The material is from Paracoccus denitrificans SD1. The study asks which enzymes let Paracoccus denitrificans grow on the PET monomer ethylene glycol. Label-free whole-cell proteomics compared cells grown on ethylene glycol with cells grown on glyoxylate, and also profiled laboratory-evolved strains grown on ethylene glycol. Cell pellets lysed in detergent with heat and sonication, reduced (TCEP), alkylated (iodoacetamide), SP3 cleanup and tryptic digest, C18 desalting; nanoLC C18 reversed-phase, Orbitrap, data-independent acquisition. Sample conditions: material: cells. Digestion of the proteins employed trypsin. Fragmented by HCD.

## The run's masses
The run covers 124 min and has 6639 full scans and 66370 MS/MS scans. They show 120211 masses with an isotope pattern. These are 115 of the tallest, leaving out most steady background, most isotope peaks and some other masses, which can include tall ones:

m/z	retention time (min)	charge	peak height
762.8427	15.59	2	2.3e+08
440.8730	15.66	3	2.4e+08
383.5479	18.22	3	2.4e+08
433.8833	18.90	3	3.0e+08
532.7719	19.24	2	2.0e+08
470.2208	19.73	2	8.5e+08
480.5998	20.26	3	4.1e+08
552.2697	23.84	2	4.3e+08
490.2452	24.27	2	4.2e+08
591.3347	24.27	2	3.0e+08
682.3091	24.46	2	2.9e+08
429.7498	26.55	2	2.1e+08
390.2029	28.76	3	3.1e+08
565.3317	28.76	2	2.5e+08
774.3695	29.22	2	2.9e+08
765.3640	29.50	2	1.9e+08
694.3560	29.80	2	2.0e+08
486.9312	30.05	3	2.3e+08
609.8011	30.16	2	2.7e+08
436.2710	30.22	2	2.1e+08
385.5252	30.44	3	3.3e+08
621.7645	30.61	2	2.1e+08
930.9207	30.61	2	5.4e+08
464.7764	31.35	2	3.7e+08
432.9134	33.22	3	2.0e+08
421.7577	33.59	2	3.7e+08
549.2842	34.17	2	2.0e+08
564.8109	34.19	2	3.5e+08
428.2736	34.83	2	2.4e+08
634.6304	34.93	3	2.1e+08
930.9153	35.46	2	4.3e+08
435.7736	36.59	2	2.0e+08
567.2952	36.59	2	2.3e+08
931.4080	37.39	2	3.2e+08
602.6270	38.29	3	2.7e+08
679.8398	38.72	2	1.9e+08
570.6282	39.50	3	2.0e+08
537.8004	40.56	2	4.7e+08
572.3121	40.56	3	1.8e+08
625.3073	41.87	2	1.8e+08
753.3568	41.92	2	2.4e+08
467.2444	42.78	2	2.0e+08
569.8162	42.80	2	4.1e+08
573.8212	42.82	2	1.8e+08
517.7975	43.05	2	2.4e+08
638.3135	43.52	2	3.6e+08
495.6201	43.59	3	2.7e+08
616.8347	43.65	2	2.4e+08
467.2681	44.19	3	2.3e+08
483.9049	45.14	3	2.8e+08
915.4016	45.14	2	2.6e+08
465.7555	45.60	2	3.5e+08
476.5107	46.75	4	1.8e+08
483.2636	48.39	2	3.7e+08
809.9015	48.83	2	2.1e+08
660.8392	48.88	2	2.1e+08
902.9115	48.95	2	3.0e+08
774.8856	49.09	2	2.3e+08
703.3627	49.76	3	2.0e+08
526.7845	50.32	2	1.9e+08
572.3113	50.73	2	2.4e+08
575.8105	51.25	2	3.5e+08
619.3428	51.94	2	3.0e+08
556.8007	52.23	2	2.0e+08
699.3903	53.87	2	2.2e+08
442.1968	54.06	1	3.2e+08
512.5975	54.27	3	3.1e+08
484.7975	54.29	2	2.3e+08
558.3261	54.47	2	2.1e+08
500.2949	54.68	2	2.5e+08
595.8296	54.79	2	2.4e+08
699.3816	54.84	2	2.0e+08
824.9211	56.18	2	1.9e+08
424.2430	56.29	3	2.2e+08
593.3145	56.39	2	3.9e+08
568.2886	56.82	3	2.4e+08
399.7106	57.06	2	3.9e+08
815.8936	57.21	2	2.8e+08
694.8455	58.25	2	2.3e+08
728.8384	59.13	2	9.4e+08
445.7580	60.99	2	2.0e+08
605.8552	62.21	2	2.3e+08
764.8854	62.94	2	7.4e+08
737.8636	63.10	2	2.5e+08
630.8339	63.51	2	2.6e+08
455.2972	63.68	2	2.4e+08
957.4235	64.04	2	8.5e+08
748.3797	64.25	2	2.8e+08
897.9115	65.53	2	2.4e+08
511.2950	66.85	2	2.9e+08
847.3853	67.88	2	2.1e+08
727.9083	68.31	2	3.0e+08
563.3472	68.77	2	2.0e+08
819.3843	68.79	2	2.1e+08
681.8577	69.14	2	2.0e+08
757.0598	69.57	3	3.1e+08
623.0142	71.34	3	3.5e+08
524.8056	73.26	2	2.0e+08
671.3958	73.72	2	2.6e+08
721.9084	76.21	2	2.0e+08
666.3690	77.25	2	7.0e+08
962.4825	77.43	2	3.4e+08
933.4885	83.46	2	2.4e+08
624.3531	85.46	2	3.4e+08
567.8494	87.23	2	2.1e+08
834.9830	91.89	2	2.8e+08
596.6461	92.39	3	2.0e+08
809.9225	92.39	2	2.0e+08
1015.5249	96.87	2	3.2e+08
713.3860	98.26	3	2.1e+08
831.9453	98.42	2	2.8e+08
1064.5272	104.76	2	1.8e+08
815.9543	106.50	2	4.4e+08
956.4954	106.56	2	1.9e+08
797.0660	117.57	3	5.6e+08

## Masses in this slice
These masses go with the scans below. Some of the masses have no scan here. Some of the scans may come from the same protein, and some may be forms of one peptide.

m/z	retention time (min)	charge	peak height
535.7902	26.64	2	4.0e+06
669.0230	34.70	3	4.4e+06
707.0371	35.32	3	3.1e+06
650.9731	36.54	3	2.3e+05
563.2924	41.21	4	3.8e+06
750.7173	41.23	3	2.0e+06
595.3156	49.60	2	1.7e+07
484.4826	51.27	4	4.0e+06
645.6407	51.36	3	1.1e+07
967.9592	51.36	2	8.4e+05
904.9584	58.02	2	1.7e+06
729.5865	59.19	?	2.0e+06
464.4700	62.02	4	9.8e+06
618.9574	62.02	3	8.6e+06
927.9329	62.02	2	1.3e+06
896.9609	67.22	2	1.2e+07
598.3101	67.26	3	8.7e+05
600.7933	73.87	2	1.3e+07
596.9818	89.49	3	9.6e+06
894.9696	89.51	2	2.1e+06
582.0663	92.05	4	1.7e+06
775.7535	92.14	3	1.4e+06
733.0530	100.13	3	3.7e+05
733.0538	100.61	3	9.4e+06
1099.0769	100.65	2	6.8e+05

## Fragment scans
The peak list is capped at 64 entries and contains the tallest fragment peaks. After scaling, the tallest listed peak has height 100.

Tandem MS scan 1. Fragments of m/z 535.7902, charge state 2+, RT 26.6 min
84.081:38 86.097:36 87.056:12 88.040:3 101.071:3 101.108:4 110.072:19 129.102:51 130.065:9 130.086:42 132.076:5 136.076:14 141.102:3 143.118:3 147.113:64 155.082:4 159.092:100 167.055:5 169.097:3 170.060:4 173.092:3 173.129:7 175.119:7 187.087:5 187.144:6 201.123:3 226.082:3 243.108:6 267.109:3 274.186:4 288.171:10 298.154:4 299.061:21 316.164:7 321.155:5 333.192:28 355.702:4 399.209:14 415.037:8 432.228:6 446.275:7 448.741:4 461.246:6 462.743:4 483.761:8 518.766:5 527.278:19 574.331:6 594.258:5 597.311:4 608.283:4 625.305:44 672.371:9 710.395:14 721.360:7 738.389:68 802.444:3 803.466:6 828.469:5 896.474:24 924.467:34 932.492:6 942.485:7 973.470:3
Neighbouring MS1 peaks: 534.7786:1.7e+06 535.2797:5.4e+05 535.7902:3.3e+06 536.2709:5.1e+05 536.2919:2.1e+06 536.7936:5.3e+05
Ion assignments:
m/z 84.081: immonium K-NH3
m/z 86.097: immonium L/I
m/z 87.056: a1
m/z 101.071: immonium Q
m/z 101.108: immonium K
m/z 129.102: y1-H2O
m/z 130.086: y1-NH3
m/z 147.113: y1
m/z 159.092: immonium W
m/z 226.082: b2-NH3
m/z 243.108: b2
m/z 316.164: y2-NH3
m/z 333.192: y2
m/z 399.209: b3
m/z 446.275: y3
m/z 527.278: precursor-NH3 2+
m/z 597.311: a5
m/z 608.283: b5-NH3
m/z 625.305: b5
m/z 672.371: y5
m/z 710.395: a6
m/z 721.360: b6-NH3
m/z 738.389: b6
m/z 828.469: y6
m/z 896.474: a7
m/z 924.467: b7
Plausible peptides:
1. NQRPELWK, 0.99

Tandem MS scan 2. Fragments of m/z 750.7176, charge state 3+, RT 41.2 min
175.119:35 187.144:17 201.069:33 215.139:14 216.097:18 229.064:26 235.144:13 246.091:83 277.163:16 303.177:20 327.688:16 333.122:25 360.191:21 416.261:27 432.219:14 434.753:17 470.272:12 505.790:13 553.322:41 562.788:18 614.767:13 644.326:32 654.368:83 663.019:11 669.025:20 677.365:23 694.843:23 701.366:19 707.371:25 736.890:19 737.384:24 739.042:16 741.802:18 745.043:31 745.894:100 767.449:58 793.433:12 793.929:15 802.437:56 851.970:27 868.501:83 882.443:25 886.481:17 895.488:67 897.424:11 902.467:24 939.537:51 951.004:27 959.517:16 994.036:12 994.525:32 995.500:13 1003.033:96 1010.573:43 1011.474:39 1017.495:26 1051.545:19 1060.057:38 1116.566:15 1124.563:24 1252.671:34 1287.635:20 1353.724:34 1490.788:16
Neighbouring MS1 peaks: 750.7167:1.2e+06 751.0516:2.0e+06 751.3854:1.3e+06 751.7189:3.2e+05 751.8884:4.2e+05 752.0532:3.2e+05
Ion assignments:
m/z 175.119: y1
m/z 187.144: int(TL-CO)
m/z 215.139: int(TL)
m/z 216.097: int(SQ)
m/z 229.064: b2-NH3
m/z 246.091: b2
m/z 277.163: y4 2+
m/z 303.177: y2
m/z 327.688: y5 2+
m/z 333.122: b3
m/z 416.261: y3
m/z 434.753: y7 2+
m/z 470.272: y8 2+
m/z 505.790: y9 2+
m/z 553.322: y4
m/z 654.368: y5
m/z 669.025: y19 3+
m/z 677.365: y13 2+
m/z 736.890: y14-H2O 2+
m/z 737.384: y14-NH3 2+
m/z 745.043: precursor-NH3 3+
m/z 745.894: y14 2+
m/z 767.449: y6
m/z 793.433: y15-H2O 2+
m/z 793.929: y15-NH3 2+
m/z 802.437: y15 2+
m/z 851.970: y16 2+
m/z 868.501: y7
m/z 886.481: y17-H2O 2+
m/z 895.488: y17 2+
m/z 897.424: b8
m/z 939.537: y8
m/z 951.004: y18-NH3 2+
m/z 959.517: y18 2+
m/z 994.036: y19-H2O 2+
m/z 994.525: y19-NH3 2+
m/z 1003.033: y19 2+
m/z 1010.573: y9
m/z 1051.545: y20-NH3 2+
m/z 1060.057: y20 2+
m/z 1252.671: y12
m/z 1353.724: y13
m/z 1490.788: y14
Plausible peptides:
1. MNSQSVIHTGGQAATLTHLQR, 0.99

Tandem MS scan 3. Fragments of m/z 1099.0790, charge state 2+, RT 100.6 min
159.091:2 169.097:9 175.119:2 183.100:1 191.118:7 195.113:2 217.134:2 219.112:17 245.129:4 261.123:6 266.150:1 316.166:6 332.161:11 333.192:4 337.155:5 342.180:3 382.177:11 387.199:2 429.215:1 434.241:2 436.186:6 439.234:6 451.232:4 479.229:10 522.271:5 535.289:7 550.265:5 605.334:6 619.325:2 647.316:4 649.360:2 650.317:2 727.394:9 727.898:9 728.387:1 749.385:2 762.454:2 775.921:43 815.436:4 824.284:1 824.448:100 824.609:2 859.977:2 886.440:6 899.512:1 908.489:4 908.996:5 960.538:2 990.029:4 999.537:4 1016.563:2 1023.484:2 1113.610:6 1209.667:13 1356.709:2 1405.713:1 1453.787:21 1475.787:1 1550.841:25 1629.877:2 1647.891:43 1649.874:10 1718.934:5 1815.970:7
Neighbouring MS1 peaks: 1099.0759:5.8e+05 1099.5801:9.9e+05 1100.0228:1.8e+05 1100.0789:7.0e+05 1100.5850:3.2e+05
Ion assignments:
m/z 159.091: immonium W
m/z 169.097: int(PA)
m/z 191.118: a2
m/z 195.113: int(PP)
m/z 217.134: int(PF-CO)
m/z 219.112: b2
m/z 245.129: int(PF)
m/z 261.123: int(YP)
m/z 266.150: int(PAP)
m/z 316.166: y2-NH3
m/z 332.161: int(YPA)
m/z 333.192: y2
m/z 342.180: int(PPF)
m/z 382.177: b3
m/z 429.215: int(YPAP)
m/z 434.241: y3
m/z 439.234: int(PPPF)
m/z 451.232: a4
m/z 479.229: b4
m/z 522.271: a5
m/z 535.289: y4
m/z 550.265: b5
m/z 605.334: y10 2+
m/z 619.325: a6
m/z 647.316: b6
m/z 650.317: y5
m/z 727.394: y12 2+
m/z 727.898: y12 2+ isotope
m/z 749.385: y6
m/z 775.921: y13 2+
m/z 815.436: y14-H2O 2+
m/z 824.448: y14 2+
m/z 859.977: y15 2+
m/z 886.440: y7
m/z 908.489: y16 2+
m/z 908.996: y16 2+ isotope
m/z 990.029: y17 2+
m/z 999.537: y8
m/z 1209.667: y10
m/z 1453.787: y12
m/z 1550.841: y13
m/z 1629.877: y14-H2O
m/z 1647.891: y14
m/z 1718.934: y15
m/z 1815.970: y16
Plausible peptides:
1. AFYPAPPPFPLLHVDTTWK, 0.99

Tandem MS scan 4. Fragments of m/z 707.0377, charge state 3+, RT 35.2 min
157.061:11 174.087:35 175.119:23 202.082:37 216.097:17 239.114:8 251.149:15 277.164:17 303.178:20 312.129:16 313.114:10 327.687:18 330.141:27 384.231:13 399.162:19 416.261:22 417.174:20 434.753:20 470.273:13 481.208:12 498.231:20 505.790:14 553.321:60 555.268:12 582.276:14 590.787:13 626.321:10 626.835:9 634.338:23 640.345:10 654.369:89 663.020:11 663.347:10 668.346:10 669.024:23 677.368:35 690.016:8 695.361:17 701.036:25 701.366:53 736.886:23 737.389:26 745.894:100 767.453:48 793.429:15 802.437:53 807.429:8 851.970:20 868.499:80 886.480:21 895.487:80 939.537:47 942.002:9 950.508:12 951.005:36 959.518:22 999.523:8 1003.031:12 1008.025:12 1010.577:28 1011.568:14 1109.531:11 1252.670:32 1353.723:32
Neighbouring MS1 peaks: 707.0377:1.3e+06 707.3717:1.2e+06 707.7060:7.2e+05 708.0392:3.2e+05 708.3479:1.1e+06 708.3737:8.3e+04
Against scan 2, this peptide measures about 131.04 Da lighter. The peaks in common include scan 2's y13 2+, y14 2+, y15 2+, y16 2+, y17 2+, y18 2+, y19 2+ and y19 3+. Shifted by that mass: scan 2's b3 to 202.082 (b2 here).
Ion assignments:
m/z 174.087: a2
m/z 175.119: y1
m/z 202.082: b2
m/z 216.097: int(SQ)
m/z 239.114: int(HT)
m/z 251.149: int(IH)
m/z 277.164: y4 2+
m/z 303.178: y2
m/z 312.129: b3-H2O
m/z 313.114: b3-NH3
m/z 327.687: y5 2+
m/z 330.141: b3
m/z 384.231: y6 2+
m/z 399.162: b4-H2O
m/z 416.261: y3
m/z 417.174: b4
m/z 434.753: y7 2+
m/z 470.273: y8 2+
m/z 498.231: b5-H2O
m/z 505.790: y9 2+
m/z 553.321: y4
m/z 555.268: b11 2+
m/z 582.276: b12-NH3 2+
m/z 590.787: b12 2+
m/z 654.369: y5
m/z 669.024: y19 3+
m/z 677.368: y13 2+
m/z 701.036: precursor-H2O 3+
m/z 701.366: precursor-NH3 3+
m/z 736.886: y14-H2O 2+
m/z 737.389: y14-H2O 2+ isotope
m/z 745.894: y14 2+
m/z 767.453: y6
m/z 793.429: y15-H2O 2+
m/z 802.437: y15 2+
m/z 851.970: y16 2+
m/z 868.499: y7
m/z 886.480: y17-H2O 2+
m/z 895.487: y17 2+
m/z 939.537: y8
m/z 950.508: y18-H2O 2+
m/z 951.005: y18-NH3 2+
m/z 959.518: y18 2+
m/z 1003.031: y19 2+
m/z 1010.577: y9
m/z 1109.531: b11
m/z 1252.670: y12
m/z 1353.723: y13
Plausible peptides:
1. NSQSVIHTGGQAATLTHLQR, 0.99

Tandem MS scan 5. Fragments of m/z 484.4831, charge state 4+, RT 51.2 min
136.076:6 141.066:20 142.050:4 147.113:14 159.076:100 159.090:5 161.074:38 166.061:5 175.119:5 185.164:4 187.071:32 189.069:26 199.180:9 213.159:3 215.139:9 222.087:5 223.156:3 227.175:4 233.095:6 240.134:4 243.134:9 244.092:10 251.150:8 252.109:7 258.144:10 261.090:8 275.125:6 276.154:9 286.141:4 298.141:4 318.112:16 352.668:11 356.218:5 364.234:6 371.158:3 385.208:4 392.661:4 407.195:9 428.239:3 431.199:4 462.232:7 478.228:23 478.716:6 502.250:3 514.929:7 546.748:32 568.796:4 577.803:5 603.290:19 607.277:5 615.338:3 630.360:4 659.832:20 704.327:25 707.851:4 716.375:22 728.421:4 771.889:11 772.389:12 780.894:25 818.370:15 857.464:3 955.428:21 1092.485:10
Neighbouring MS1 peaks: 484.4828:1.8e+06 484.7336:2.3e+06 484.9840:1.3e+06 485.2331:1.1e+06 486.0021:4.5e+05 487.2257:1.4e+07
Ion assignments:
m/z 147.113: y1
m/z 159.076: a2
m/z 161.074: int(GM-CO)
m/z 187.071: b2
m/z 189.069: int(GM)
m/z 199.180: int(LI-CO)
m/z 215.139: int(EL-CO)
m/z 223.156: int(IH-CO)
m/z 227.175: int(LI)
m/z 233.095: int(ME-CO)
m/z 243.134: int(EL)
m/z 244.092: b3
m/z 251.150: int(IH)
m/z 252.109: int(HN)
m/z 258.144: y2-H2O
m/z 261.090: int(ME)
m/z 275.125: int(HH)
m/z 276.154: y2
m/z 298.141: int(PEA)
m/z 318.112: int(GME)
m/z 352.668: y6 2+
m/z 356.218: int(ELI)
m/z 364.234: int(IIH)
m/z 407.195: y3
m/z 478.228: y4
m/z 502.250: int(IHHN)
m/z 546.748: y9 2+
m/z 603.290: y10 2+
m/z 607.277: y5
m/z 659.832: y11 2+
m/z 704.327: y6
m/z 716.375: y12 2+
m/z 771.889: y13-H2O 2+
m/z 772.389: y13-H2O 2+ isotope
m/z 780.894: y13 2+
m/z 818.370: y7
m/z 955.428: y8
m/z 1092.485: y9
Plausible peptides:
1. DAGMELIIHHNPEAMEK, 0.99

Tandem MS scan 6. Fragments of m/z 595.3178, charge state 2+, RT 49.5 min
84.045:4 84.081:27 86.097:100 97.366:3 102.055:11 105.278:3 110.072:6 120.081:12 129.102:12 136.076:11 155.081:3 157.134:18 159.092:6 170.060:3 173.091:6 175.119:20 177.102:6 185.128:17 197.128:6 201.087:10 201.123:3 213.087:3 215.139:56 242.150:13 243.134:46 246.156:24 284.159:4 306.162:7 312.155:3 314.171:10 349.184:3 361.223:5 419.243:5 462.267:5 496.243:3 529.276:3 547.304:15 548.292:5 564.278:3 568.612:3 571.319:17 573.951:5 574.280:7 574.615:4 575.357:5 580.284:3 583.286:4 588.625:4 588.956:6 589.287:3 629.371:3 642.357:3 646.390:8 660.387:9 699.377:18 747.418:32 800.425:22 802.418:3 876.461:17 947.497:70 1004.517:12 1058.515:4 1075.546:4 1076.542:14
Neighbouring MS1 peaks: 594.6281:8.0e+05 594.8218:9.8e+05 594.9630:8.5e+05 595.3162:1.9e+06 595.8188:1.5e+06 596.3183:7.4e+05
Ion assignments:
m/z 84.045: immonium E-H2O
m/z 86.097: immonium L/I
m/z 102.055: immonium E
m/z 173.091: int(EA-CO)
m/z 175.119: y1
m/z 201.087: int(EA)
m/z 201.123: int(SI)
m/z 215.139: a2
m/z 242.150: int(IQ)
m/z 243.134: b2
m/z 306.162: y2
m/z 314.171: b3
m/z 419.243: y3
m/z 547.304: y4
m/z 660.387: y5
m/z 747.418: y6
m/z 876.461: y7
m/z 947.497: y8
m/z 1076.542: y9
Plausible peptides:
1. LEAESIQIMR, 0.99

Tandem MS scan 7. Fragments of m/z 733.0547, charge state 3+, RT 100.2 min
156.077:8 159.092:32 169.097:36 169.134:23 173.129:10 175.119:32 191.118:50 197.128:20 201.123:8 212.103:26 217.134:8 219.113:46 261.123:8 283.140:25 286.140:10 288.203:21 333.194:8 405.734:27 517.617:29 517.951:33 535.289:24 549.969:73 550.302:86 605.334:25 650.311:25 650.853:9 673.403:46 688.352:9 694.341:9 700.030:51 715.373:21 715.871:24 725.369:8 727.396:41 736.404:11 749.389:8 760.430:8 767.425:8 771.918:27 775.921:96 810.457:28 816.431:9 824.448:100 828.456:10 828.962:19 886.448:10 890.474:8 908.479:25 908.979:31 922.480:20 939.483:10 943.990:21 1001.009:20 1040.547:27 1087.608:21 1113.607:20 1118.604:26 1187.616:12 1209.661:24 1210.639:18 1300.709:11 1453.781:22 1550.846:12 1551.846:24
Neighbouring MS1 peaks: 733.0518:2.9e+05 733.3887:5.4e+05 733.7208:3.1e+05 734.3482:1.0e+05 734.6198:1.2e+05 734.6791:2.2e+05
Same neutral mass as scan 3, at another charge and at about the same time. Shared peaks include scan 3's y10, y10 2+, y12, y12 2+, y13, y13 2+, y14 2+ and y16 2+.
Ion assignments:
m/z 159.092: immonium W
m/z 191.118: a2
m/z 219.113: b2
m/z 333.194: y2
m/z 535.289: y4
m/z 605.334: y10 2+
m/z 650.311: y5
m/z 727.396: y12 2+
m/z 749.389: y6
m/z 775.921: y13 2+
m/z 824.448: y14 2+
m/z 886.448: y7
m/z 908.479: y16 2+
m/z 908.979: y16 2+ isotope
m/z 1209.661: y10
m/z 1453.781: y12
m/z 1550.846: y13
Plausible peptides:
1. AFYPAPPPFPLLHVDTTWK, 0.99

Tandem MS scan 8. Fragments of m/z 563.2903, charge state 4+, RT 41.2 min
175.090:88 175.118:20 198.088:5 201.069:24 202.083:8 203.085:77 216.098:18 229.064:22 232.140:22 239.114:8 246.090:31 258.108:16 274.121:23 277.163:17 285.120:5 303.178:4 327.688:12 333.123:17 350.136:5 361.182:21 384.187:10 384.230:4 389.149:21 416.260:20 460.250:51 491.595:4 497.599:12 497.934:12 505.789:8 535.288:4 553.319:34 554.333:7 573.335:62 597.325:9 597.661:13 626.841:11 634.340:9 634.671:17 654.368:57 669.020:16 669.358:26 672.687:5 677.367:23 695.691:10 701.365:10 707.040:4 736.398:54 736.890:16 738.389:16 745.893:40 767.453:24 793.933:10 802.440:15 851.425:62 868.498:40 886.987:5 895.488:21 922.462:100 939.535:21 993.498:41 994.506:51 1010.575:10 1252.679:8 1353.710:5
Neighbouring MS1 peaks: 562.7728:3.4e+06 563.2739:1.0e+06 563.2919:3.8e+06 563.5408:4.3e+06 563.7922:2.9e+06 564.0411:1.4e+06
The same neutral mass as scan 2, at another charge and at about the same time. Shared peaks include that scan's y9 2+, y12, y13, y13 2+, y14 2+, y15 2+, y17 2+ and y19 3+.
Ion assignments:
m/z 175.118: y1
m/z 198.088: int(SQ-H2O)
m/z 202.083: int(NS)
m/z 216.098: int(SQ)
m/z 229.064: b2-NH3
m/z 239.114: int(HT)
m/z 246.090: b2
m/z 277.163: y4 2+
m/z 303.178: y2
m/z 327.688: y5 2+
m/z 333.123: b3
m/z 384.230: y6 2+
m/z 416.260: y3
m/z 497.599: y14 3+
m/z 497.934: y14 3+ isotope
m/z 505.789: y9 2+
m/z 535.288: y15 3+
m/z 553.319: y4
m/z 597.325: y17 3+
m/z 597.661: y17 3+ isotope
m/z 626.841: y12 2+
m/z 654.368: y5
m/z 669.020: y19 3+
m/z 669.358: y19 3+ isotope
m/z 677.367: y13 2+
m/z 707.040: y20 3+
m/z 736.890: y14-H2O 2+
m/z 745.893: y14 2+
m/z 767.453: y6
m/z 793.933: y15-NH3 2+
m/z 802.440: y15 2+
m/z 868.498: y7
m/z 886.987: y17-NH3 2+
m/z 895.488: y17 2+
m/z 939.535: y8
m/z 994.506: y19-NH3 2+
m/z 1010.575: y9
m/z 1252.679: y12
m/z 1353.710: y13
Plausible peptides:
1. MNSQSVIHTGGQAATLTHLQR, 0.99
Looks chimeric with: MAADYLVEGR, 2+, precursor 562.77. Ions: b2 203.085, y2 232.140, b3 274.121, y3 361.182, b4 389.149, y4 460.250, y5 573.335, y6 736.398, y7 851.425, y8 922.462, y9 993.498

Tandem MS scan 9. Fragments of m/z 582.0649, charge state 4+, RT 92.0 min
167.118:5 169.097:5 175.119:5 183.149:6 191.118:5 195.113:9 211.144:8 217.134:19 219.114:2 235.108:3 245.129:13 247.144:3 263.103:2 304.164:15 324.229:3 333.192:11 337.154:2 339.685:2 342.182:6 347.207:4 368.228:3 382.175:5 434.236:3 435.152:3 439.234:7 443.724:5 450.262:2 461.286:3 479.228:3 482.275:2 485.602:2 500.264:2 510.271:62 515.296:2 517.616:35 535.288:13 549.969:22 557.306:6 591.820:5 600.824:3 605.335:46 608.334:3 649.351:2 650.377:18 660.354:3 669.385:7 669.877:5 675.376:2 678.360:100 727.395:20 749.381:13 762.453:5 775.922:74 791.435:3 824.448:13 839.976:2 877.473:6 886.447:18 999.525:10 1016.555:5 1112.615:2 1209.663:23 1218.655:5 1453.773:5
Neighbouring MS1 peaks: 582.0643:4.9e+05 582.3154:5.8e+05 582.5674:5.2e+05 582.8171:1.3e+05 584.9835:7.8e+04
Relative to scan 3, the neutral mass is about 128.09 Da heavier. Shared peaks include scan 3's y7, y8, y10, y10 2+, y12, y12 2+, y13 2+ and y14 2+. Shifted by that mass: scan 3's b2 to 347.207 (b3 here), b3 to 510.271 (b4 here), b5 to 678.360 (b6 here).
Ion assignments:
m/z 167.118: int(PP-CO)
m/z 169.097: int(PA)
m/z 183.149: int(PL-CO)
m/z 191.118: int(AF-CO)
m/z 195.113: int(PP)
m/z 211.144: int(PL)
m/z 217.134: int(PF-CO)
m/z 219.114: int(AF)
m/z 245.129: int(PF)
m/z 304.164: b5 2+
m/z 324.229: int(PLL)
m/z 333.192: y2
m/z 339.685: b6 2+
m/z 342.182: int(PPF)
m/z 347.207: b3
m/z 382.175: int(AFY)
m/z 434.236: y3
m/z 439.234: int(PPPF)
m/z 443.724: y7 2+
m/z 461.286: int(PLLH)
m/z 479.228: int(AFYP)
m/z 482.275: a4
m/z 500.264: y8 2+
m/z 510.271: b4
m/z 517.616: y13 3+
m/z 535.288: y4
m/z 549.969: y14 3+
m/z 605.335: y10 2+
m/z 660.354: y17 3+
m/z 678.360: b6
m/z 727.395: y12 2+
m/z 749.381: y6
m/z 775.922: y13 2+
m/z 824.448: y14 2+
m/z 886.447: y7
m/z 999.525: y8
m/z 1112.615: y9
m/z 1209.663: y10
m/z 1453.773: y12
Plausible peptides:
1. KAFYPAPPPFPLLHVDTTWK, 0.99

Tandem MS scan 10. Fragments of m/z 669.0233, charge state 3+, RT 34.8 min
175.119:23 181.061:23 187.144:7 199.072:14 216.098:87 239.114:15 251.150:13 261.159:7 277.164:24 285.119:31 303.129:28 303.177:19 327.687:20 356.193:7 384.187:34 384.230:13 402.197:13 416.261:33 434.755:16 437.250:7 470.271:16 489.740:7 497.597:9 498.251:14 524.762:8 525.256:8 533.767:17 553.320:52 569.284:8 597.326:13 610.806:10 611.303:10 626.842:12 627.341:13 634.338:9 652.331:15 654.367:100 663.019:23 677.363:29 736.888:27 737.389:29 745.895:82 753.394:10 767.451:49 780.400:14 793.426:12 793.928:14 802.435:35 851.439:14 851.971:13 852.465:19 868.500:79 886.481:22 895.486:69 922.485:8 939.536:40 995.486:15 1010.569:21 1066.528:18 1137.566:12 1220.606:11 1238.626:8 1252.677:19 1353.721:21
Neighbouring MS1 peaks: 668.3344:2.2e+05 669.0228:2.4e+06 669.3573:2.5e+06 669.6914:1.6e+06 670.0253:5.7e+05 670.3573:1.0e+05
Compared with scan 4, the neutral mass is about 114.04 Da lighter. The peaks in common include that scan's y9, y12, y13, y13 2+, y14 2+, y15 2+, y16 2+ and y17 2+. Shifted by that mass, divided by the ion's charge: that scan's b3 to 216.098 (b2 here), b4 to 303.129 (b3 here), b11 to 995.486 (b10 here), b11 2+ to 498.251 (b10 2+ here), b12 2+ to 533.767 (b11 2+ here).
Ion assignments:
m/z 175.119: y1
m/z 199.072: b2-NH3
m/z 216.098: b2
m/z 239.114: int(HT)
m/z 251.150: int(IH)
m/z 277.164: y4 2+
m/z 285.119: b3-H2O
m/z 303.129: b3
m/z 303.177: y2
m/z 327.687: y5 2+
m/z 384.187: b4-H2O
m/z 384.230: y6 2+
m/z 402.197: b4
m/z 416.261: y3
m/z 434.755: y7 2+
m/z 437.250: int(SVIH)
m/z 470.271: y8 2+
m/z 489.740: b10-NH3 2+
m/z 498.251: b10 2+
m/z 524.762: b11-H2O 2+
m/z 525.256: b11-NH3 2+
m/z 533.767: b11 2+
m/z 553.320: y4
m/z 569.284: b12 2+
m/z 597.326: y17 3+
m/z 610.806: b13-H2O 2+
m/z 611.303: b13-H2O 2+ isotope
m/z 626.842: y12 2+
m/z 627.341: y12 2+ isotope
m/z 654.367: y5
m/z 663.019: precursor-H2O 3+
m/z 677.363: y13 2+
m/z 736.888: y14-H2O 2+
m/z 737.389: y14-H2O 2+ isotope
m/z 745.895: y14 2+
m/z 753.394: b7
m/z 767.451: y6
m/z 793.426: y15-H2O 2+
m/z 793.928: y15-NH3 2+
m/z 802.435: y15 2+
m/z 851.971: y16 2+
m/z 852.465: y16 2+ isotope
m/z 868.500: y7
m/z 886.481: y17-H2O 2+
m/z 895.486: y17 2+
m/z 939.536: y8
m/z 995.486: b10
m/z 1010.569: y9
m/z 1066.528: b11
m/z 1137.566: b12
m/z 1220.606: b13-H2O
m/z 1252.677: y12
m/z 1353.721: y13
Plausible peptides:
1. SQSVIHTGGQAATLTHLQR, 0.99

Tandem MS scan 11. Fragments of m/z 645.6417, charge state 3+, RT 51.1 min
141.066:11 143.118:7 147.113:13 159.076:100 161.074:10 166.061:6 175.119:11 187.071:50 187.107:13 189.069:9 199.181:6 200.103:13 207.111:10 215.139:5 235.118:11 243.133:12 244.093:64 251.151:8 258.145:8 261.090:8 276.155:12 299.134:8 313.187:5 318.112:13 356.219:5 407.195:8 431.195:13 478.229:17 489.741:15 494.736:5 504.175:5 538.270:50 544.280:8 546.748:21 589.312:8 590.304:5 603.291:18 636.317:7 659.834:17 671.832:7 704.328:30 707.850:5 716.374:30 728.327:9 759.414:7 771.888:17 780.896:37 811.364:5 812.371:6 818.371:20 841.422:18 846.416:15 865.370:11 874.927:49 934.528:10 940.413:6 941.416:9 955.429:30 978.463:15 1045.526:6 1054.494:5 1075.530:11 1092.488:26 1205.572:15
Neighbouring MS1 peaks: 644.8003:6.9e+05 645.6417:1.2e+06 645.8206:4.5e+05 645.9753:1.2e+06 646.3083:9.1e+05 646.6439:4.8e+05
Same neutral mass as scan 5, in a different charge state and at about the same time. Shared peaks include that scan's y7, y8, y9, y9 2+, y10 2+, y11 2+, y12 2+ and y13 2+.
Ion assignments:
m/z 147.113: y1
m/z 159.076: a2
m/z 161.074: int(GM-CO)
m/z 187.071: b2
m/z 189.069: int(GM)
m/z 215.139: int(EL-CO)
m/z 243.133: int(EL)
m/z 244.093: b3
m/z 251.151: int(IH)
m/z 258.145: y2-H2O
m/z 261.090: int(ME)
m/z 276.155: y2
m/z 318.112: int(GME)
m/z 356.219: int(ELI)
m/z 407.195: y3
m/z 431.195: int(GMEL)
m/z 478.229: y4
m/z 504.175: b5
m/z 546.748: y9 2+
m/z 603.291: y10 2+
m/z 659.834: y11 2+
m/z 704.328: y6
m/z 716.374: y12 2+
m/z 771.888: y13-H2O 2+
m/z 780.896: y13 2+
m/z 818.371: y7
m/z 846.416: y14 2+
m/z 874.927: y15 2+
m/z 955.429: y8
m/z 1092.488: y9
m/z 1205.572: y10
Plausible peptides:
1. DAGMELIIHHNPEAMEK, 0.99

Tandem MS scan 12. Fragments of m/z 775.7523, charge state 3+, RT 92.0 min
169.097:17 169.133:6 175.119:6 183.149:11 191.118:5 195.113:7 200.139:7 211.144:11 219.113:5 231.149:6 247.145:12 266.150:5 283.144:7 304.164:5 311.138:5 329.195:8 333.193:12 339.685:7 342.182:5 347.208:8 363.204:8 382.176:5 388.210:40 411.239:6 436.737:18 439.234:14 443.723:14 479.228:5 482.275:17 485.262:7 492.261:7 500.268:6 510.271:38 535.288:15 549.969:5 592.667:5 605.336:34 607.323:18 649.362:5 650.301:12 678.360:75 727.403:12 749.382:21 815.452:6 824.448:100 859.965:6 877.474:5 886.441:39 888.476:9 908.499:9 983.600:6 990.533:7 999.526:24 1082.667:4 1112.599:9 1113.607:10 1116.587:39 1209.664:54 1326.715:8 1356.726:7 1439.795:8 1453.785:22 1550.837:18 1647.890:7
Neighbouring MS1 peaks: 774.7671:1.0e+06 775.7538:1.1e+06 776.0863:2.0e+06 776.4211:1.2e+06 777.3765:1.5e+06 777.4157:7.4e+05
Same neutral mass as scan 9, at another charge and at about the same time. Shared peaks include scan 9's y7, y7 2+, y8, y8 2+, y10, y10 2+, y12 and y14 2+.
Ion assignments:
m/z 169.097: int(PA)
m/z 183.149: int(PL-CO)
m/z 191.118: int(AF-CO)
m/z 195.113: int(PP)
m/z 200.139: b2
m/z 211.144: int(PL)
m/z 219.113: int(AF)
m/z 266.150: int(PAP)
m/z 283.144: int(FY-CO)
m/z 304.164: b5 2+
m/z 311.138: int(FY)
m/z 329.195: b3-H2O
m/z 333.193: y2
m/z 339.685: b6 2+
m/z 342.182: int(PPF)
m/z 347.208: b3
m/z 363.204: int(PAPP)
m/z 382.176: int(AFY)
m/z 388.210: b7 2+
m/z 436.737: b8 2+
m/z 439.234: int(PPPF)
m/z 443.723: y7 2+
m/z 479.228: int(AFYP)
m/z 482.275: a4
m/z 485.262: b9 2+
m/z 492.261: b4-H2O
m/z 500.268: y8 2+
m/z 510.271: b4
m/z 535.288: y4
m/z 605.336: y10 2+
m/z 607.323: b5
m/z 678.360: b6
m/z 749.382: y6
m/z 824.448: y14 2+
m/z 859.965: y15 2+
m/z 886.441: y7
m/z 908.499: y16 2+
m/z 999.526: y8
m/z 1116.587: b10
m/z 1209.664: y10
m/z 1326.715: b12
m/z 1356.726: y11
m/z 1453.785: y12
m/z 1550.837: y13
m/z 1647.890: y14
Plausible peptides:
1. KAFYPAPPPFPLLHVDTTWK, 0.99

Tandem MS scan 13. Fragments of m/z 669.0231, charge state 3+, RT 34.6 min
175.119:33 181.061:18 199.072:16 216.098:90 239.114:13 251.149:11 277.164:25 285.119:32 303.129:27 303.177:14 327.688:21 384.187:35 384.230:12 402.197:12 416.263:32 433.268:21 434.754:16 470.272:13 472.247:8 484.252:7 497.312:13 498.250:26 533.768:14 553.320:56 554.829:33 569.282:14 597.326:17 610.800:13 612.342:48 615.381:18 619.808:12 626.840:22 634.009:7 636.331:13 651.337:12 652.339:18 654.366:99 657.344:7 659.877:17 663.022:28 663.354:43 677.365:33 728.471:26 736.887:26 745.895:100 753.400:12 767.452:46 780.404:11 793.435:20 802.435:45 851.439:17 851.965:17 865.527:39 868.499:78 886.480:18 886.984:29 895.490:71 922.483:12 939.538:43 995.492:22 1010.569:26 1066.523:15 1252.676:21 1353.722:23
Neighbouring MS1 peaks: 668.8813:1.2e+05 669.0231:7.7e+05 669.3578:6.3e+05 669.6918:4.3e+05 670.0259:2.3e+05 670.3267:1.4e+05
Same precursor as scan 10 and at about the same time. Recurring here: that scan's y12 2+, y13, y13 2+, y14 2+, y15 2+, y16 2+, y17 2+ and y17 3+.
Ion assignments:
m/z 175.119: y1
m/z 199.072: b2-NH3
m/z 216.098: b2
m/z 239.114: int(HT)
m/z 251.149: int(IH)
m/z 277.164: y4 2+
m/z 285.119: b3-H2O
m/z 303.129: b3
m/z 303.177: y2
m/z 327.688: y5 2+
m/z 384.187: b4-H2O
m/z 384.230: y6 2+
m/z 402.197: b4
m/z 416.263: y3
m/z 434.754: y7 2+
m/z 470.272: y8 2+
m/z 498.250: b10 2+
m/z 533.768: b11 2+
m/z 553.320: y4
m/z 569.282: b12 2+
m/z 597.326: y17 3+
m/z 610.800: b13-H2O 2+
m/z 619.808: b13 2+
m/z 626.840: y12 2+
m/z 652.339: b6
m/z 654.366: y5
m/z 663.022: precursor-H2O 3+
m/z 663.354: precursor-NH3 3+
m/z 677.365: y13 2+
m/z 736.887: y14-H2O 2+
m/z 745.895: y14 2+
m/z 767.452: y6
m/z 793.435: y15-H2O 2+
m/z 802.435: y15 2+
m/z 851.965: y16 2+
m/z 868.499: y7
m/z 886.480: y17-H2O 2+
m/z 886.984: y17-NH3 2+
m/z 895.490: y17 2+
m/z 939.538: y8
m/z 995.492: b10
m/z 1010.569: y9
m/z 1066.523: b11
m/z 1252.676: y12
m/z 1353.722: y13
Plausible peptides:
1. SQSVIHTGGQAATLTHLQR, 0.99

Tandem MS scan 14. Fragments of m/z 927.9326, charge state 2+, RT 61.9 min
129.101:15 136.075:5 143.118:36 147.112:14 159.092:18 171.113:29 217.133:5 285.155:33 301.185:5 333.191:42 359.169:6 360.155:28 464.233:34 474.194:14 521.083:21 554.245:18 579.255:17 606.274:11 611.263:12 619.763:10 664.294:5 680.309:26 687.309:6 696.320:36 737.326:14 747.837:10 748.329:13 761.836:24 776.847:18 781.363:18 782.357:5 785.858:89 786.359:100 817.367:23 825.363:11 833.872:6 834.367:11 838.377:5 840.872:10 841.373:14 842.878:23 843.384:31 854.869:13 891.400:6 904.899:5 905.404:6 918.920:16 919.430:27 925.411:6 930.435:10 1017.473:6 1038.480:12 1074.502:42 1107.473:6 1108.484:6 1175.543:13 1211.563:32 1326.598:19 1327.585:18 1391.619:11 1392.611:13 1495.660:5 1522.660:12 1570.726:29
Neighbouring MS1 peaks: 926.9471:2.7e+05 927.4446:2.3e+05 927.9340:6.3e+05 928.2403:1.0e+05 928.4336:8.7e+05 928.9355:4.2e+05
Ion assignments:
m/z 129.101: y1-H2O
m/z 143.118: a2
m/z 147.112: y1
m/z 159.092: immonium W
m/z 171.113: b2
m/z 285.155: b3
m/z 333.191: y2
m/z 359.169: int(NPF)
m/z 360.155: int(PFD)
m/z 464.233: y3
m/z 474.194: int(NPFD)
m/z 579.255: y4
m/z 606.274: y10 2+
m/z 680.309: y5
m/z 687.309: b13-H2O 2+
m/z 696.320: b13 2+
m/z 737.326: y12 2+
m/z 761.836: b14 2+
m/z 776.847: y13-H2O 2+
m/z 781.363: b7
m/z 785.858: y13 2+
m/z 786.359: y13 2+ isotope
m/z 817.367: y6
m/z 833.872: y14-H2O 2+
m/z 834.367: y14-NH3 2+
m/z 838.377: b8
m/z 842.878: y14 2+
m/z 843.384: y14 2+ isotope
m/z 854.869: b15 2+
m/z 918.920: precursor-H2O 2+
m/z 919.430: precursor-NH3 2+
m/z 925.411: b9
m/z 930.435: y7
m/z 1017.473: y8
m/z 1038.480: b10
m/z 1074.502: y9
m/z 1175.543: b11
m/z 1211.563: y10
m/z 1326.598: y11
m/z 1391.619: b13
m/z 1392.611: b13 isotope
m/z 1522.660: b14
m/z 1570.726: y13
Plausible peptides:
1. GINPFDHGSLHTDMWK, 0.99

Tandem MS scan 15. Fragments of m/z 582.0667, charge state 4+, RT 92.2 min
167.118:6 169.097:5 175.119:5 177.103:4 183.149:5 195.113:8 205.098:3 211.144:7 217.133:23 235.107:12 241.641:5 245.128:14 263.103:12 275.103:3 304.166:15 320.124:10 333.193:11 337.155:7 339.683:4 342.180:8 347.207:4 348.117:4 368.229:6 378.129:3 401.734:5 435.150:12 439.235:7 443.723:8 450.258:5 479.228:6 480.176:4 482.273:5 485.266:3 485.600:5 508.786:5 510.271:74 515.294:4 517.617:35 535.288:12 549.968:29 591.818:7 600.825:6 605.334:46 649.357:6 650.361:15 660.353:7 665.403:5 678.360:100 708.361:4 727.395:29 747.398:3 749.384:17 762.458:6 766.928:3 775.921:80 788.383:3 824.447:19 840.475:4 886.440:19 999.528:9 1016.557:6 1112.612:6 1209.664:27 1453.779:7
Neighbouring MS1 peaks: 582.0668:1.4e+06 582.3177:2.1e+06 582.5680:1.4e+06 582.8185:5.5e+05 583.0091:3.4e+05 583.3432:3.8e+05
Same neutral mass as scan 12, in a different charge state and at about the same time. Recurring here: that scan's y6, y7, y7 2+, y8, y10, y10 2+, y12 and y14 2+.
Ion assignments:
m/z 167.118: int(PP-CO)
m/z 169.097: int(PA)
m/z 183.149: int(PL-CO)
m/z 195.113: int(PP)
m/z 211.144: int(PL)
m/z 217.133: int(PF-CO)
m/z 245.128: int(PF)
m/z 304.166: b5 2+
m/z 333.193: y2
m/z 339.683: b6 2+
m/z 342.180: int(PPF)
m/z 347.207: b3
m/z 439.235: int(PPPF)
m/z 443.723: y7 2+
m/z 479.228: int(AFYP)
m/z 482.273: a4
m/z 485.266: b9 2+
m/z 510.271: b4
m/z 517.617: y13 3+
m/z 535.288: y4
m/z 549.968: y14 3+
m/z 605.334: y10 2+
m/z 660.353: y17 3+
m/z 665.403: int(PPFPLL)
m/z 678.360: b6
m/z 727.395: y12 2+
m/z 749.384: y6
m/z 775.921: y13 2+
m/z 824.447: y14 2+
m/z 886.440: y7
m/z 999.528: y8
m/z 1112.612: y9
m/z 1209.664: y10
m/z 1453.779: y12
Plausible peptides:
1. KAFYPAPPPFPLLHVDTTWK, 0.99

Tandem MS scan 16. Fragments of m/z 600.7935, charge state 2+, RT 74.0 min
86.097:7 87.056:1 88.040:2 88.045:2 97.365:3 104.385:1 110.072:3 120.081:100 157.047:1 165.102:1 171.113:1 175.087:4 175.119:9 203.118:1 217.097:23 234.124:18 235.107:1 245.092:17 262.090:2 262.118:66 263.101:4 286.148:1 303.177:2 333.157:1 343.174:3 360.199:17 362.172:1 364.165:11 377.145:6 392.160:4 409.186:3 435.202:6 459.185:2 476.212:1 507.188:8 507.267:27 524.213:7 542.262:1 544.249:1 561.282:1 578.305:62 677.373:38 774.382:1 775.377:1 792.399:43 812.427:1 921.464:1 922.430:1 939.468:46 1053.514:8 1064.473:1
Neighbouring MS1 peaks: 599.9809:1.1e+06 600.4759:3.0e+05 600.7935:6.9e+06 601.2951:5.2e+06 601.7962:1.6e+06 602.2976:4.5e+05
Ion assignments:
m/z 87.056: immonium N
m/z 88.040: immonium D
m/z 120.081: immonium F
m/z 171.113: int(VA)
m/z 175.119: y1
m/z 234.124: a2
m/z 235.107: int(FD-CO)
m/z 245.092: b2-NH3
m/z 262.118: b2
m/z 263.101: int(FD)
m/z 286.148: y3-NH3
m/z 303.177: y3
m/z 333.157: int(AFGG)
m/z 343.174: y4-NH3
m/z 360.199: y4
m/z 362.172: int(FDV)
m/z 377.145: int(NFD)
m/z 392.160: b3-NH3
m/z 409.186: b3
m/z 476.212: int(NFDV)
m/z 507.188: b4-NH3
m/z 507.267: y5
m/z 524.213: b4
m/z 561.282: y6-NH3
m/z 578.305: y6
m/z 677.373: y7
m/z 774.382: y8-H2O
m/z 775.377: y8-NH3
m/z 792.399: y8
m/z 921.464: y9-H2O
m/z 939.468: y9
m/z 1053.514: y10
Plausible peptides:
1. FNFDVAFGGAR, 0.99

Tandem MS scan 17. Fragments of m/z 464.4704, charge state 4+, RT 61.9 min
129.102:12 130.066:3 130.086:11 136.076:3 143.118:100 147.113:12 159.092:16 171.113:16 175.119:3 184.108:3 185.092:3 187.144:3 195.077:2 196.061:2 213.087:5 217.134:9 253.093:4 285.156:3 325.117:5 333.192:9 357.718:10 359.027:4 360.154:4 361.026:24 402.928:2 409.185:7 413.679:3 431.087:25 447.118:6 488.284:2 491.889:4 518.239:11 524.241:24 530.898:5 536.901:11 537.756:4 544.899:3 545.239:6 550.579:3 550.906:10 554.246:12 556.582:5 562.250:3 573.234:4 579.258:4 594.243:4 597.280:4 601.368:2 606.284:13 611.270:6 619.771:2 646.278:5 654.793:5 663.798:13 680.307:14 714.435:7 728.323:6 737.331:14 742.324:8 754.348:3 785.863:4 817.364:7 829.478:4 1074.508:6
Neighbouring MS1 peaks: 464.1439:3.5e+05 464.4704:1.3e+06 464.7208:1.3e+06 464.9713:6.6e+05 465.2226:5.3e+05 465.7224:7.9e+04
Same neutral mass as scan 14, in a different charge state and at about the same time. Shared peaks include scan 14's y2, y4, y5, y6, y9, y10 2+, y12 2+ and y13 2+.
Ion assignments:
m/z 129.102: y1-H2O
m/z 130.086: y1-NH3
m/z 143.118: a2
m/z 147.113: y1
m/z 159.092: immonium W
m/z 171.113: b2
m/z 253.093: int(DH)
m/z 285.156: b3
m/z 333.192: y2
m/z 360.154: int(PFD)
m/z 409.185: y6 2+
m/z 491.889: y12 3+
m/z 524.241: y13 3+
m/z 537.756: y9 2+
m/z 579.258: y4
m/z 597.280: y10-H2O 2+
m/z 606.284: y10 2+
m/z 654.793: y11-H2O 2+
m/z 663.798: y11 2+
m/z 680.307: y5
m/z 728.323: y12-H2O 2+
m/z 737.331: y12 2+
m/z 785.863: y13 2+
m/z 817.364: y6
m/z 1074.508: y9
Plausible peptides:
1. GINPFDHGSLHTDMWK, 0.99

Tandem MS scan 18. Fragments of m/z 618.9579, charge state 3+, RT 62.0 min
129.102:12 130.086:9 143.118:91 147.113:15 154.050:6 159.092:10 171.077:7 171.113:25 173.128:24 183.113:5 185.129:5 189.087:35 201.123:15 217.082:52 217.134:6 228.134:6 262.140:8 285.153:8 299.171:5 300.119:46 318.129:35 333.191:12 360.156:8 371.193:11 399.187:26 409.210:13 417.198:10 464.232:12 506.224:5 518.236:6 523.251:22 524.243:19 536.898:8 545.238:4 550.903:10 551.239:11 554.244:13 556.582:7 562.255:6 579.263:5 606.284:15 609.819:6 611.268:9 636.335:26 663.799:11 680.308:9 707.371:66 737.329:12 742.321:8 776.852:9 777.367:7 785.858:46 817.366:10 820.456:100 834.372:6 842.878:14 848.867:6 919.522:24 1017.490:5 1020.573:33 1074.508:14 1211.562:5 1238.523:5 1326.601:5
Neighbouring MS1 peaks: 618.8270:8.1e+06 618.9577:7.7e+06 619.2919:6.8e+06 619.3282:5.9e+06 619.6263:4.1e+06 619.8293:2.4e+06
Same neutral mass as scan 17, in a different charge state and at about the same time. Shared peaks include scan 17's y5, y6, y9, y10 2+, y11 2+, y12 2+, y13 2+ and y13 3+.
Ion assignments:
m/z 129.102: y1-H2O
m/z 130.086: y1-NH3
m/z 143.118: a2
m/z 147.113: y1
m/z 159.092: immonium W
m/z 171.113: b2
m/z 285.153: b3
m/z 333.191: y2
m/z 360.156: int(PFD)
m/z 464.232: y3
m/z 524.243: y13 3+
m/z 562.255: y14 3+
m/z 579.263: y4
m/z 606.284: y10 2+
m/z 663.799: y11 2+
m/z 680.308: y5
m/z 737.329: y12 2+
m/z 776.852: y13-H2O 2+
m/z 785.858: y13 2+
m/z 817.366: y6
m/z 834.372: y14-NH3 2+
m/z 842.878: y14 2+
m/z 1017.490: y8
m/z 1074.508: y9
m/z 1211.562: y10
m/z 1326.601: y11
Plausible peptides:
1. GINPFDHGSLHTDMWK, 0.99

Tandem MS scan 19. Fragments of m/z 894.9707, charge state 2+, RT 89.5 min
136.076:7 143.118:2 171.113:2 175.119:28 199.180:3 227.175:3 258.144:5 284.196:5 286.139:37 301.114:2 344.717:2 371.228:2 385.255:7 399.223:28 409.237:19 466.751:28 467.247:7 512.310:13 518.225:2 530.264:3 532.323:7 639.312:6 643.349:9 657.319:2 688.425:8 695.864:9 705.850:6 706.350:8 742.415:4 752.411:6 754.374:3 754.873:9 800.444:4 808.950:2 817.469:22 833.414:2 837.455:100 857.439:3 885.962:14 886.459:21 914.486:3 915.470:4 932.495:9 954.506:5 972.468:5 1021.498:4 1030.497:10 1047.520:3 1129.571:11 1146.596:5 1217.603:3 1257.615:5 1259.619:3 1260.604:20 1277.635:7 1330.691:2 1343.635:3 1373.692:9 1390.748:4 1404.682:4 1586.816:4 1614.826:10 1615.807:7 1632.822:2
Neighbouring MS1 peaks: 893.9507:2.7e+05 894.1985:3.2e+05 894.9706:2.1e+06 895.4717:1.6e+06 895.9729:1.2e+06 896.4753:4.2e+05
Ion assignments:
m/z 143.118: int(GL-CO)
m/z 171.113: int(GL)
m/z 175.119: y1
m/z 199.180: int(LL-CO)
m/z 227.175: int(LL)
m/z 258.144: a3
m/z 284.196: int(GLL)
m/z 286.139: b3
m/z 371.228: a4
m/z 385.255: y3
m/z 399.223: b4
m/z 466.751: y7 2+
m/z 512.310: b5
m/z 532.323: y4
m/z 643.349: b6
m/z 688.425: y5
m/z 695.864: y11 2+
m/z 742.415: b7
m/z 800.444: y6-NH3
m/z 808.950: y13 2+
m/z 817.469: y6
m/z 837.455: y14 2+
m/z 857.439: b8
m/z 885.962: precursor-H2O 2+
m/z 886.459: precursor-NH3 2+
m/z 914.486: y7-H2O
m/z 915.470: y7-NH3
m/z 932.495: y7
m/z 972.468: b9
m/z 1030.497: y8-NH3
m/z 1047.520: y8
m/z 1129.571: y9-NH3
m/z 1146.596: y9
m/z 1257.615: b11
m/z 1259.619: y10-H2O
m/z 1260.604: y10-NH3
m/z 1277.635: y10
m/z 1373.692: y11-NH3
m/z 1404.682: b12
m/z 1586.816: a14
m/z 1614.826: b14
Plausible peptides:
1. DGLLIMVDDERFPLR, 0.99

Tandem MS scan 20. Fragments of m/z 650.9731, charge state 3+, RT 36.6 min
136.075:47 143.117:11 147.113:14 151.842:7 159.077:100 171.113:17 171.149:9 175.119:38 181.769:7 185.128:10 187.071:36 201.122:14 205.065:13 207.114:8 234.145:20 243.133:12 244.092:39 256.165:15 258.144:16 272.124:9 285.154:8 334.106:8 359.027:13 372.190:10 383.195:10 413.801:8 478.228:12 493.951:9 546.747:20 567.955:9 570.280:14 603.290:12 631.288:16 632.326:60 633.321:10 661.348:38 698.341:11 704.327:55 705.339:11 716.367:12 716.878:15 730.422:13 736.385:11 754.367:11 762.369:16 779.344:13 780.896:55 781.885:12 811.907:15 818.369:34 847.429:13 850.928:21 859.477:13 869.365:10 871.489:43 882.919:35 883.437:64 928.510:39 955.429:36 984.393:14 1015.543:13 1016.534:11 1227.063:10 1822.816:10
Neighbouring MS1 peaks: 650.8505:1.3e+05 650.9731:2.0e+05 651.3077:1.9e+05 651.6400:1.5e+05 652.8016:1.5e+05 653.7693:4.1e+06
Relative to scan 5, the neutral mass is about 15.99 Da heavier. Recurring here: scan 5's y4, y6, y7, y8, y9 2+, y10 2+, y12 2+ and y13 2+.
Ion assignments:
m/z 147.113: y1
m/z 159.077: a2
m/z 187.071: b2
m/z 244.092: b3
m/z 258.144: y2-H2O
m/z 334.106: int(GM[+15.9949]E)
m/z 478.228: y4
m/z 546.747: y9 2+
m/z 603.290: y10 2+
m/z 704.327: y6
m/z 716.367: y12 2+
m/z 780.896: y13 2+
m/z 818.369: y7
m/z 850.928: y15-CH4SO 2+
m/z 882.919: y15 2+
m/z 955.429: y8
Plausible peptides:
1. DAGM[+15.9949]ELIIHHNPEAMEK, 0.99

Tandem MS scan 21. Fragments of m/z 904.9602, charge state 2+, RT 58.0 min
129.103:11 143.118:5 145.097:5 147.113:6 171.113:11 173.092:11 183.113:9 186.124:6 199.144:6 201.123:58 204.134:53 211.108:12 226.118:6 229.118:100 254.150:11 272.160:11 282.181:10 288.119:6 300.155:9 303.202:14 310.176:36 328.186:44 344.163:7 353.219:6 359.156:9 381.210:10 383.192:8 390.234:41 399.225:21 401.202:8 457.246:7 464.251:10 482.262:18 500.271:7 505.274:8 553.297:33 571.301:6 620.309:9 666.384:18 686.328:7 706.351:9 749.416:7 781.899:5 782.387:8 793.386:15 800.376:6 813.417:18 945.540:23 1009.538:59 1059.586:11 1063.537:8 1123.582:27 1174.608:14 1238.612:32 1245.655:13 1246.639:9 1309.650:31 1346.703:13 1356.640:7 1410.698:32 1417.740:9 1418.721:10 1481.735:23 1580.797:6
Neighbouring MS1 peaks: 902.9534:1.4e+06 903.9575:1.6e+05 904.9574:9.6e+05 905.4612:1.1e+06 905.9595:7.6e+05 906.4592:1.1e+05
Ion assignments:
m/z 129.103: y1-H2O
m/z 143.118: int(VA-CO)
m/z 145.097: int(AT-CO)
m/z 147.113: y1
m/z 171.113: int(VA)
m/z 173.092: int(AT)
m/z 186.124: y2-H2O
m/z 199.144: int(VV)
m/z 201.123: a2
m/z 204.134: y2
m/z 211.108: b2-H2O
m/z 229.118: b2
m/z 254.150: int(VAT-H2O)
m/z 272.160: int(VAT)
m/z 288.119: int(TAD)
m/z 303.202: y3
m/z 310.176: b3-H2O
m/z 328.186: b3
m/z 344.163: int(PVM[+15.9949])
m/z 359.156: int(ATAD)
m/z 381.210: b4-H2O
m/z 390.234: y4
m/z 399.225: b4
m/z 457.246: int(PVM[+15.9949]L)
m/z 482.262: b5-H2O
m/z 500.271: b5
m/z 505.274: y9 2+
m/z 553.297: y5
m/z 620.309: int(PVM[+15.9949]LY)
m/z 666.384: y6
m/z 686.328: b7
m/z 749.416: y7-CH4SO
m/z 781.899: y15-H2O 2+
m/z 782.387: y15-NH3 2+
m/z 800.376: b8
m/z 813.417: y7
m/z 945.540: y9-CH4SO
m/z 1009.538: y9
m/z 1059.586: y10-CH4SO
m/z 1123.582: y10
m/z 1174.608: y11-CH4SO
m/z 1238.612: y11
m/z 1309.650: y12
m/z 1410.698: y13
m/z 1417.740: y14-CH4SO
m/z 1481.735: y14
m/z 1580.797: y15
Plausible peptides:
1. EVVATADNPVM[+15.9949]LYSVGK, 0.99

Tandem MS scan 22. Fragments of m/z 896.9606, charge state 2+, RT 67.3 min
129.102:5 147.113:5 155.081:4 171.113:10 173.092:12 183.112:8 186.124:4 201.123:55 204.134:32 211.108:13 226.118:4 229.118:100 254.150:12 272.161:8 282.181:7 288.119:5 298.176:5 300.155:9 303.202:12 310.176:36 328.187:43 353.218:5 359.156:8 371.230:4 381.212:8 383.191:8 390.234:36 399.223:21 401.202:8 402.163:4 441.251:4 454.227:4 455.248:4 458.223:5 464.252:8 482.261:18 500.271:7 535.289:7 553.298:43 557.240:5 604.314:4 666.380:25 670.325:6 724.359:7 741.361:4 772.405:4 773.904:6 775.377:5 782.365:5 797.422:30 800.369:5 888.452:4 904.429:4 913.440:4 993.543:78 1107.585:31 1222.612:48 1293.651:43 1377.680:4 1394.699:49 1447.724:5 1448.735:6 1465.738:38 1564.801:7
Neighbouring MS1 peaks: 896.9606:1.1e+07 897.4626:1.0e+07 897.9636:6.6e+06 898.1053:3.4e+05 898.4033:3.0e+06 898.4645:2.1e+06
Relative to scan 21, the neutral mass is about 16.00 Da lighter. Recurring here: that scan's b4, b5, y1, y2, y3, y4, y5 and y6. Shifted by that mass: scan 21's y7 to 797.422, y9 to 993.543, y10 to 1107.585, y11 to 1222.612, y12 to 1293.651.
Ion assignments:
m/z 129.102: y1-H2O
m/z 147.113: y1
m/z 155.081: int(AT-H2O)
m/z 171.113: int(VA)
m/z 173.092: int(AT)
m/z 186.124: y2-H2O
m/z 201.123: a2
m/z 204.134: y2
m/z 211.108: b2-H2O
m/z 229.118: b2
m/z 254.150: int(VAT-H2O)
m/z 272.161: int(VAT)
m/z 288.119: int(TAD)
m/z 303.202: y3
m/z 310.176: b3-H2O
m/z 328.187: b3
m/z 359.156: int(ATAD)
m/z 371.230: a4
m/z 381.212: b4-H2O
m/z 390.234: y4
m/z 399.223: b4
m/z 402.163: int(TADN)
m/z 441.251: int(PVML)
m/z 482.261: b5-H2O
m/z 500.271: b5
m/z 535.289: y5-H2O
m/z 553.298: y5
m/z 604.314: int(PVMLY)
m/z 666.380: y6
m/z 724.359: y14-H2O 2+
m/z 773.904: y15-H2O 2+
m/z 782.365: b8-H2O
m/z 797.422: y7
m/z 888.452: precursor-NH3 2+
m/z 993.543: y9
m/z 1107.585: y10
m/z 1222.612: y11
m/z 1293.651: y12
m/z 1377.680: y13-NH3
m/z 1394.699: y13
m/z 1447.724: y14-H2O
m/z 1448.735: y14-H2O isotope
m/z 1465.738: y14
m/z 1564.801: y15
Plausible peptides:
1. EVVATADNPVMLYSVGK, 0.99

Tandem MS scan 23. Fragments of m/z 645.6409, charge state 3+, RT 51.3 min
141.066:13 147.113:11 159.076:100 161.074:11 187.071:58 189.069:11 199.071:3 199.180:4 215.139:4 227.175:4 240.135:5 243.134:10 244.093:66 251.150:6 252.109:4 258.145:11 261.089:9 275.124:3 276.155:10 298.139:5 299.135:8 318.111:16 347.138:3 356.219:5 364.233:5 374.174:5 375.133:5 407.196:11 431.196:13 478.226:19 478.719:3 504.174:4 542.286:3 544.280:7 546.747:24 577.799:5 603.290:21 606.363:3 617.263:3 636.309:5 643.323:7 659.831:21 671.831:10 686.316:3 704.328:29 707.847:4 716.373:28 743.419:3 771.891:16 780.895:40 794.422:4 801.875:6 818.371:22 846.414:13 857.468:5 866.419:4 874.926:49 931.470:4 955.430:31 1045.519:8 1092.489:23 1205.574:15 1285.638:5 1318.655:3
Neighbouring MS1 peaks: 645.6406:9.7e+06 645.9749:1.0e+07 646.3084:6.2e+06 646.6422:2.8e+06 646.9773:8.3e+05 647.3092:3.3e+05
The same precursor as scan 11 and at about the same time. Shared peaks include scan 11's y9 2+, y10, y10 2+, y11 2+, y12 2+, y13 2+, y14 2+ and y15 2+.
Ion assignments:
m/z 147.113: y1
m/z 159.076: a2
m/z 161.074: int(GM-CO)
m/z 187.071: b2
m/z 189.069: int(GM)
m/z 199.180: int(LI-CO)
m/z 215.139: int(EL-CO)
m/z 227.175: int(LI)
m/z 243.134: int(EL)
m/z 244.093: b3
m/z 251.150: int(IH)
m/z 252.109: int(HN)
m/z 258.145: y2-H2O
m/z 261.089: int(ME)
m/z 275.124: int(HH)
m/z 276.155: y2
m/z 298.139: int(PEA)
m/z 318.111: int(GME)
m/z 347.138: a4
m/z 356.219: int(ELI)
m/z 364.233: int(IIH)
m/z 374.174: int(MEL)
m/z 375.133: b4
m/z 407.196: y3
m/z 431.196: int(GMEL)
m/z 504.174: b5
m/z 546.747: y9 2+
m/z 603.290: y10 2+
m/z 617.263: b6
m/z 659.831: y11 2+
m/z 686.316: y6-H2O
m/z 704.328: y6
m/z 716.373: y12 2+
m/z 771.891: y13-H2O 2+
m/z 780.895: y13 2+
m/z 818.371: y7
m/z 846.414: y14 2+
m/z 866.419: y15-NH3 2+
m/z 874.926: y15 2+
m/z 955.430: y8
m/z 1092.489: y9
m/z 1205.574: y10
m/z 1318.655: y11
Plausible peptides:
1. DAGMELIIHHNPEAMEK, 0.99

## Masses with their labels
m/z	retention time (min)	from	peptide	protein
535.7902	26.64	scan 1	NQRPELWK	cysD
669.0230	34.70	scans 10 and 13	SQSVIHTGGQAATLTHLQR	cysD
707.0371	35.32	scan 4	NSQSVIHTGGQAATLTHLQR	cysD
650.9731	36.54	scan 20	DAGM[+15.9949]ELIIHHNPEAMEK	cysD
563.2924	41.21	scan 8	MNSQSVIHTGGQAATLTHLQR	cysD
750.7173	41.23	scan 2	MNSQSVIHTGGQAATLTHLQR	cysD
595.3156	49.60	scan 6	LEAESIQIMR	cysD
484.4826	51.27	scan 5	DAGMELIIHHNPEAMEK	cysD
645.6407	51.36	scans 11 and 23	DAGMELIIHHNPEAMEK	cysD
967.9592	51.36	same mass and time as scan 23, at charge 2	DAGMELIIHHNPEAMEK	cysD
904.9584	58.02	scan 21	EVVATADNPVM[+15.9949]LYSVGK	cysD
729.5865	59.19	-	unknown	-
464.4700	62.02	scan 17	GINPFDHGSLHTDMWK	cysD
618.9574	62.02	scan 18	GINPFDHGSLHTDMWK	cysD
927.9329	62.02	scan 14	GINPFDHGSLHTDMWK	cysD
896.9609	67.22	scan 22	EVVATADNPVMLYSVGK	cysD
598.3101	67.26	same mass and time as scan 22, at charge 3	EVVATADNPVMLYSVGK	cysD
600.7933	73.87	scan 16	FNFDVAFGGAR	cysD
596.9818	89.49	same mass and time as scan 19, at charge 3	DGLLIMVDDERFPLR	cysD
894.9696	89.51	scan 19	DGLLIMVDDERFPLR	cysD
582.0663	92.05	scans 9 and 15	KAFYPAPPPFPLLHVDTTWK	cysD
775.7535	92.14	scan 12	KAFYPAPPPFPLLHVDTTWK	cysD
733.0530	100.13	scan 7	AFYPAPPPFPLLHVDTTWK	cysD
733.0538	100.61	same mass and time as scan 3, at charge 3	AFYPAPPPFPLLHVDTTWK	cysD
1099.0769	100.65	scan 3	AFYPAPPPFPLLHVDTTWK	cysD

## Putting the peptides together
- Scans 1, 2, 3, 4, 5, 6, 7, 8, 9, 10, 11, 12, 13, 14, 15, 16, 17, 18, 19, 20, 21, 22 and 23: 12 peptides of Sulfate adenylyltransferase subunit 2 (cysD, A1BAB5). These scans cover residues 1-48, 59-78, 92-124, 135-145, 171-178 and 229-243 of its 311 residues.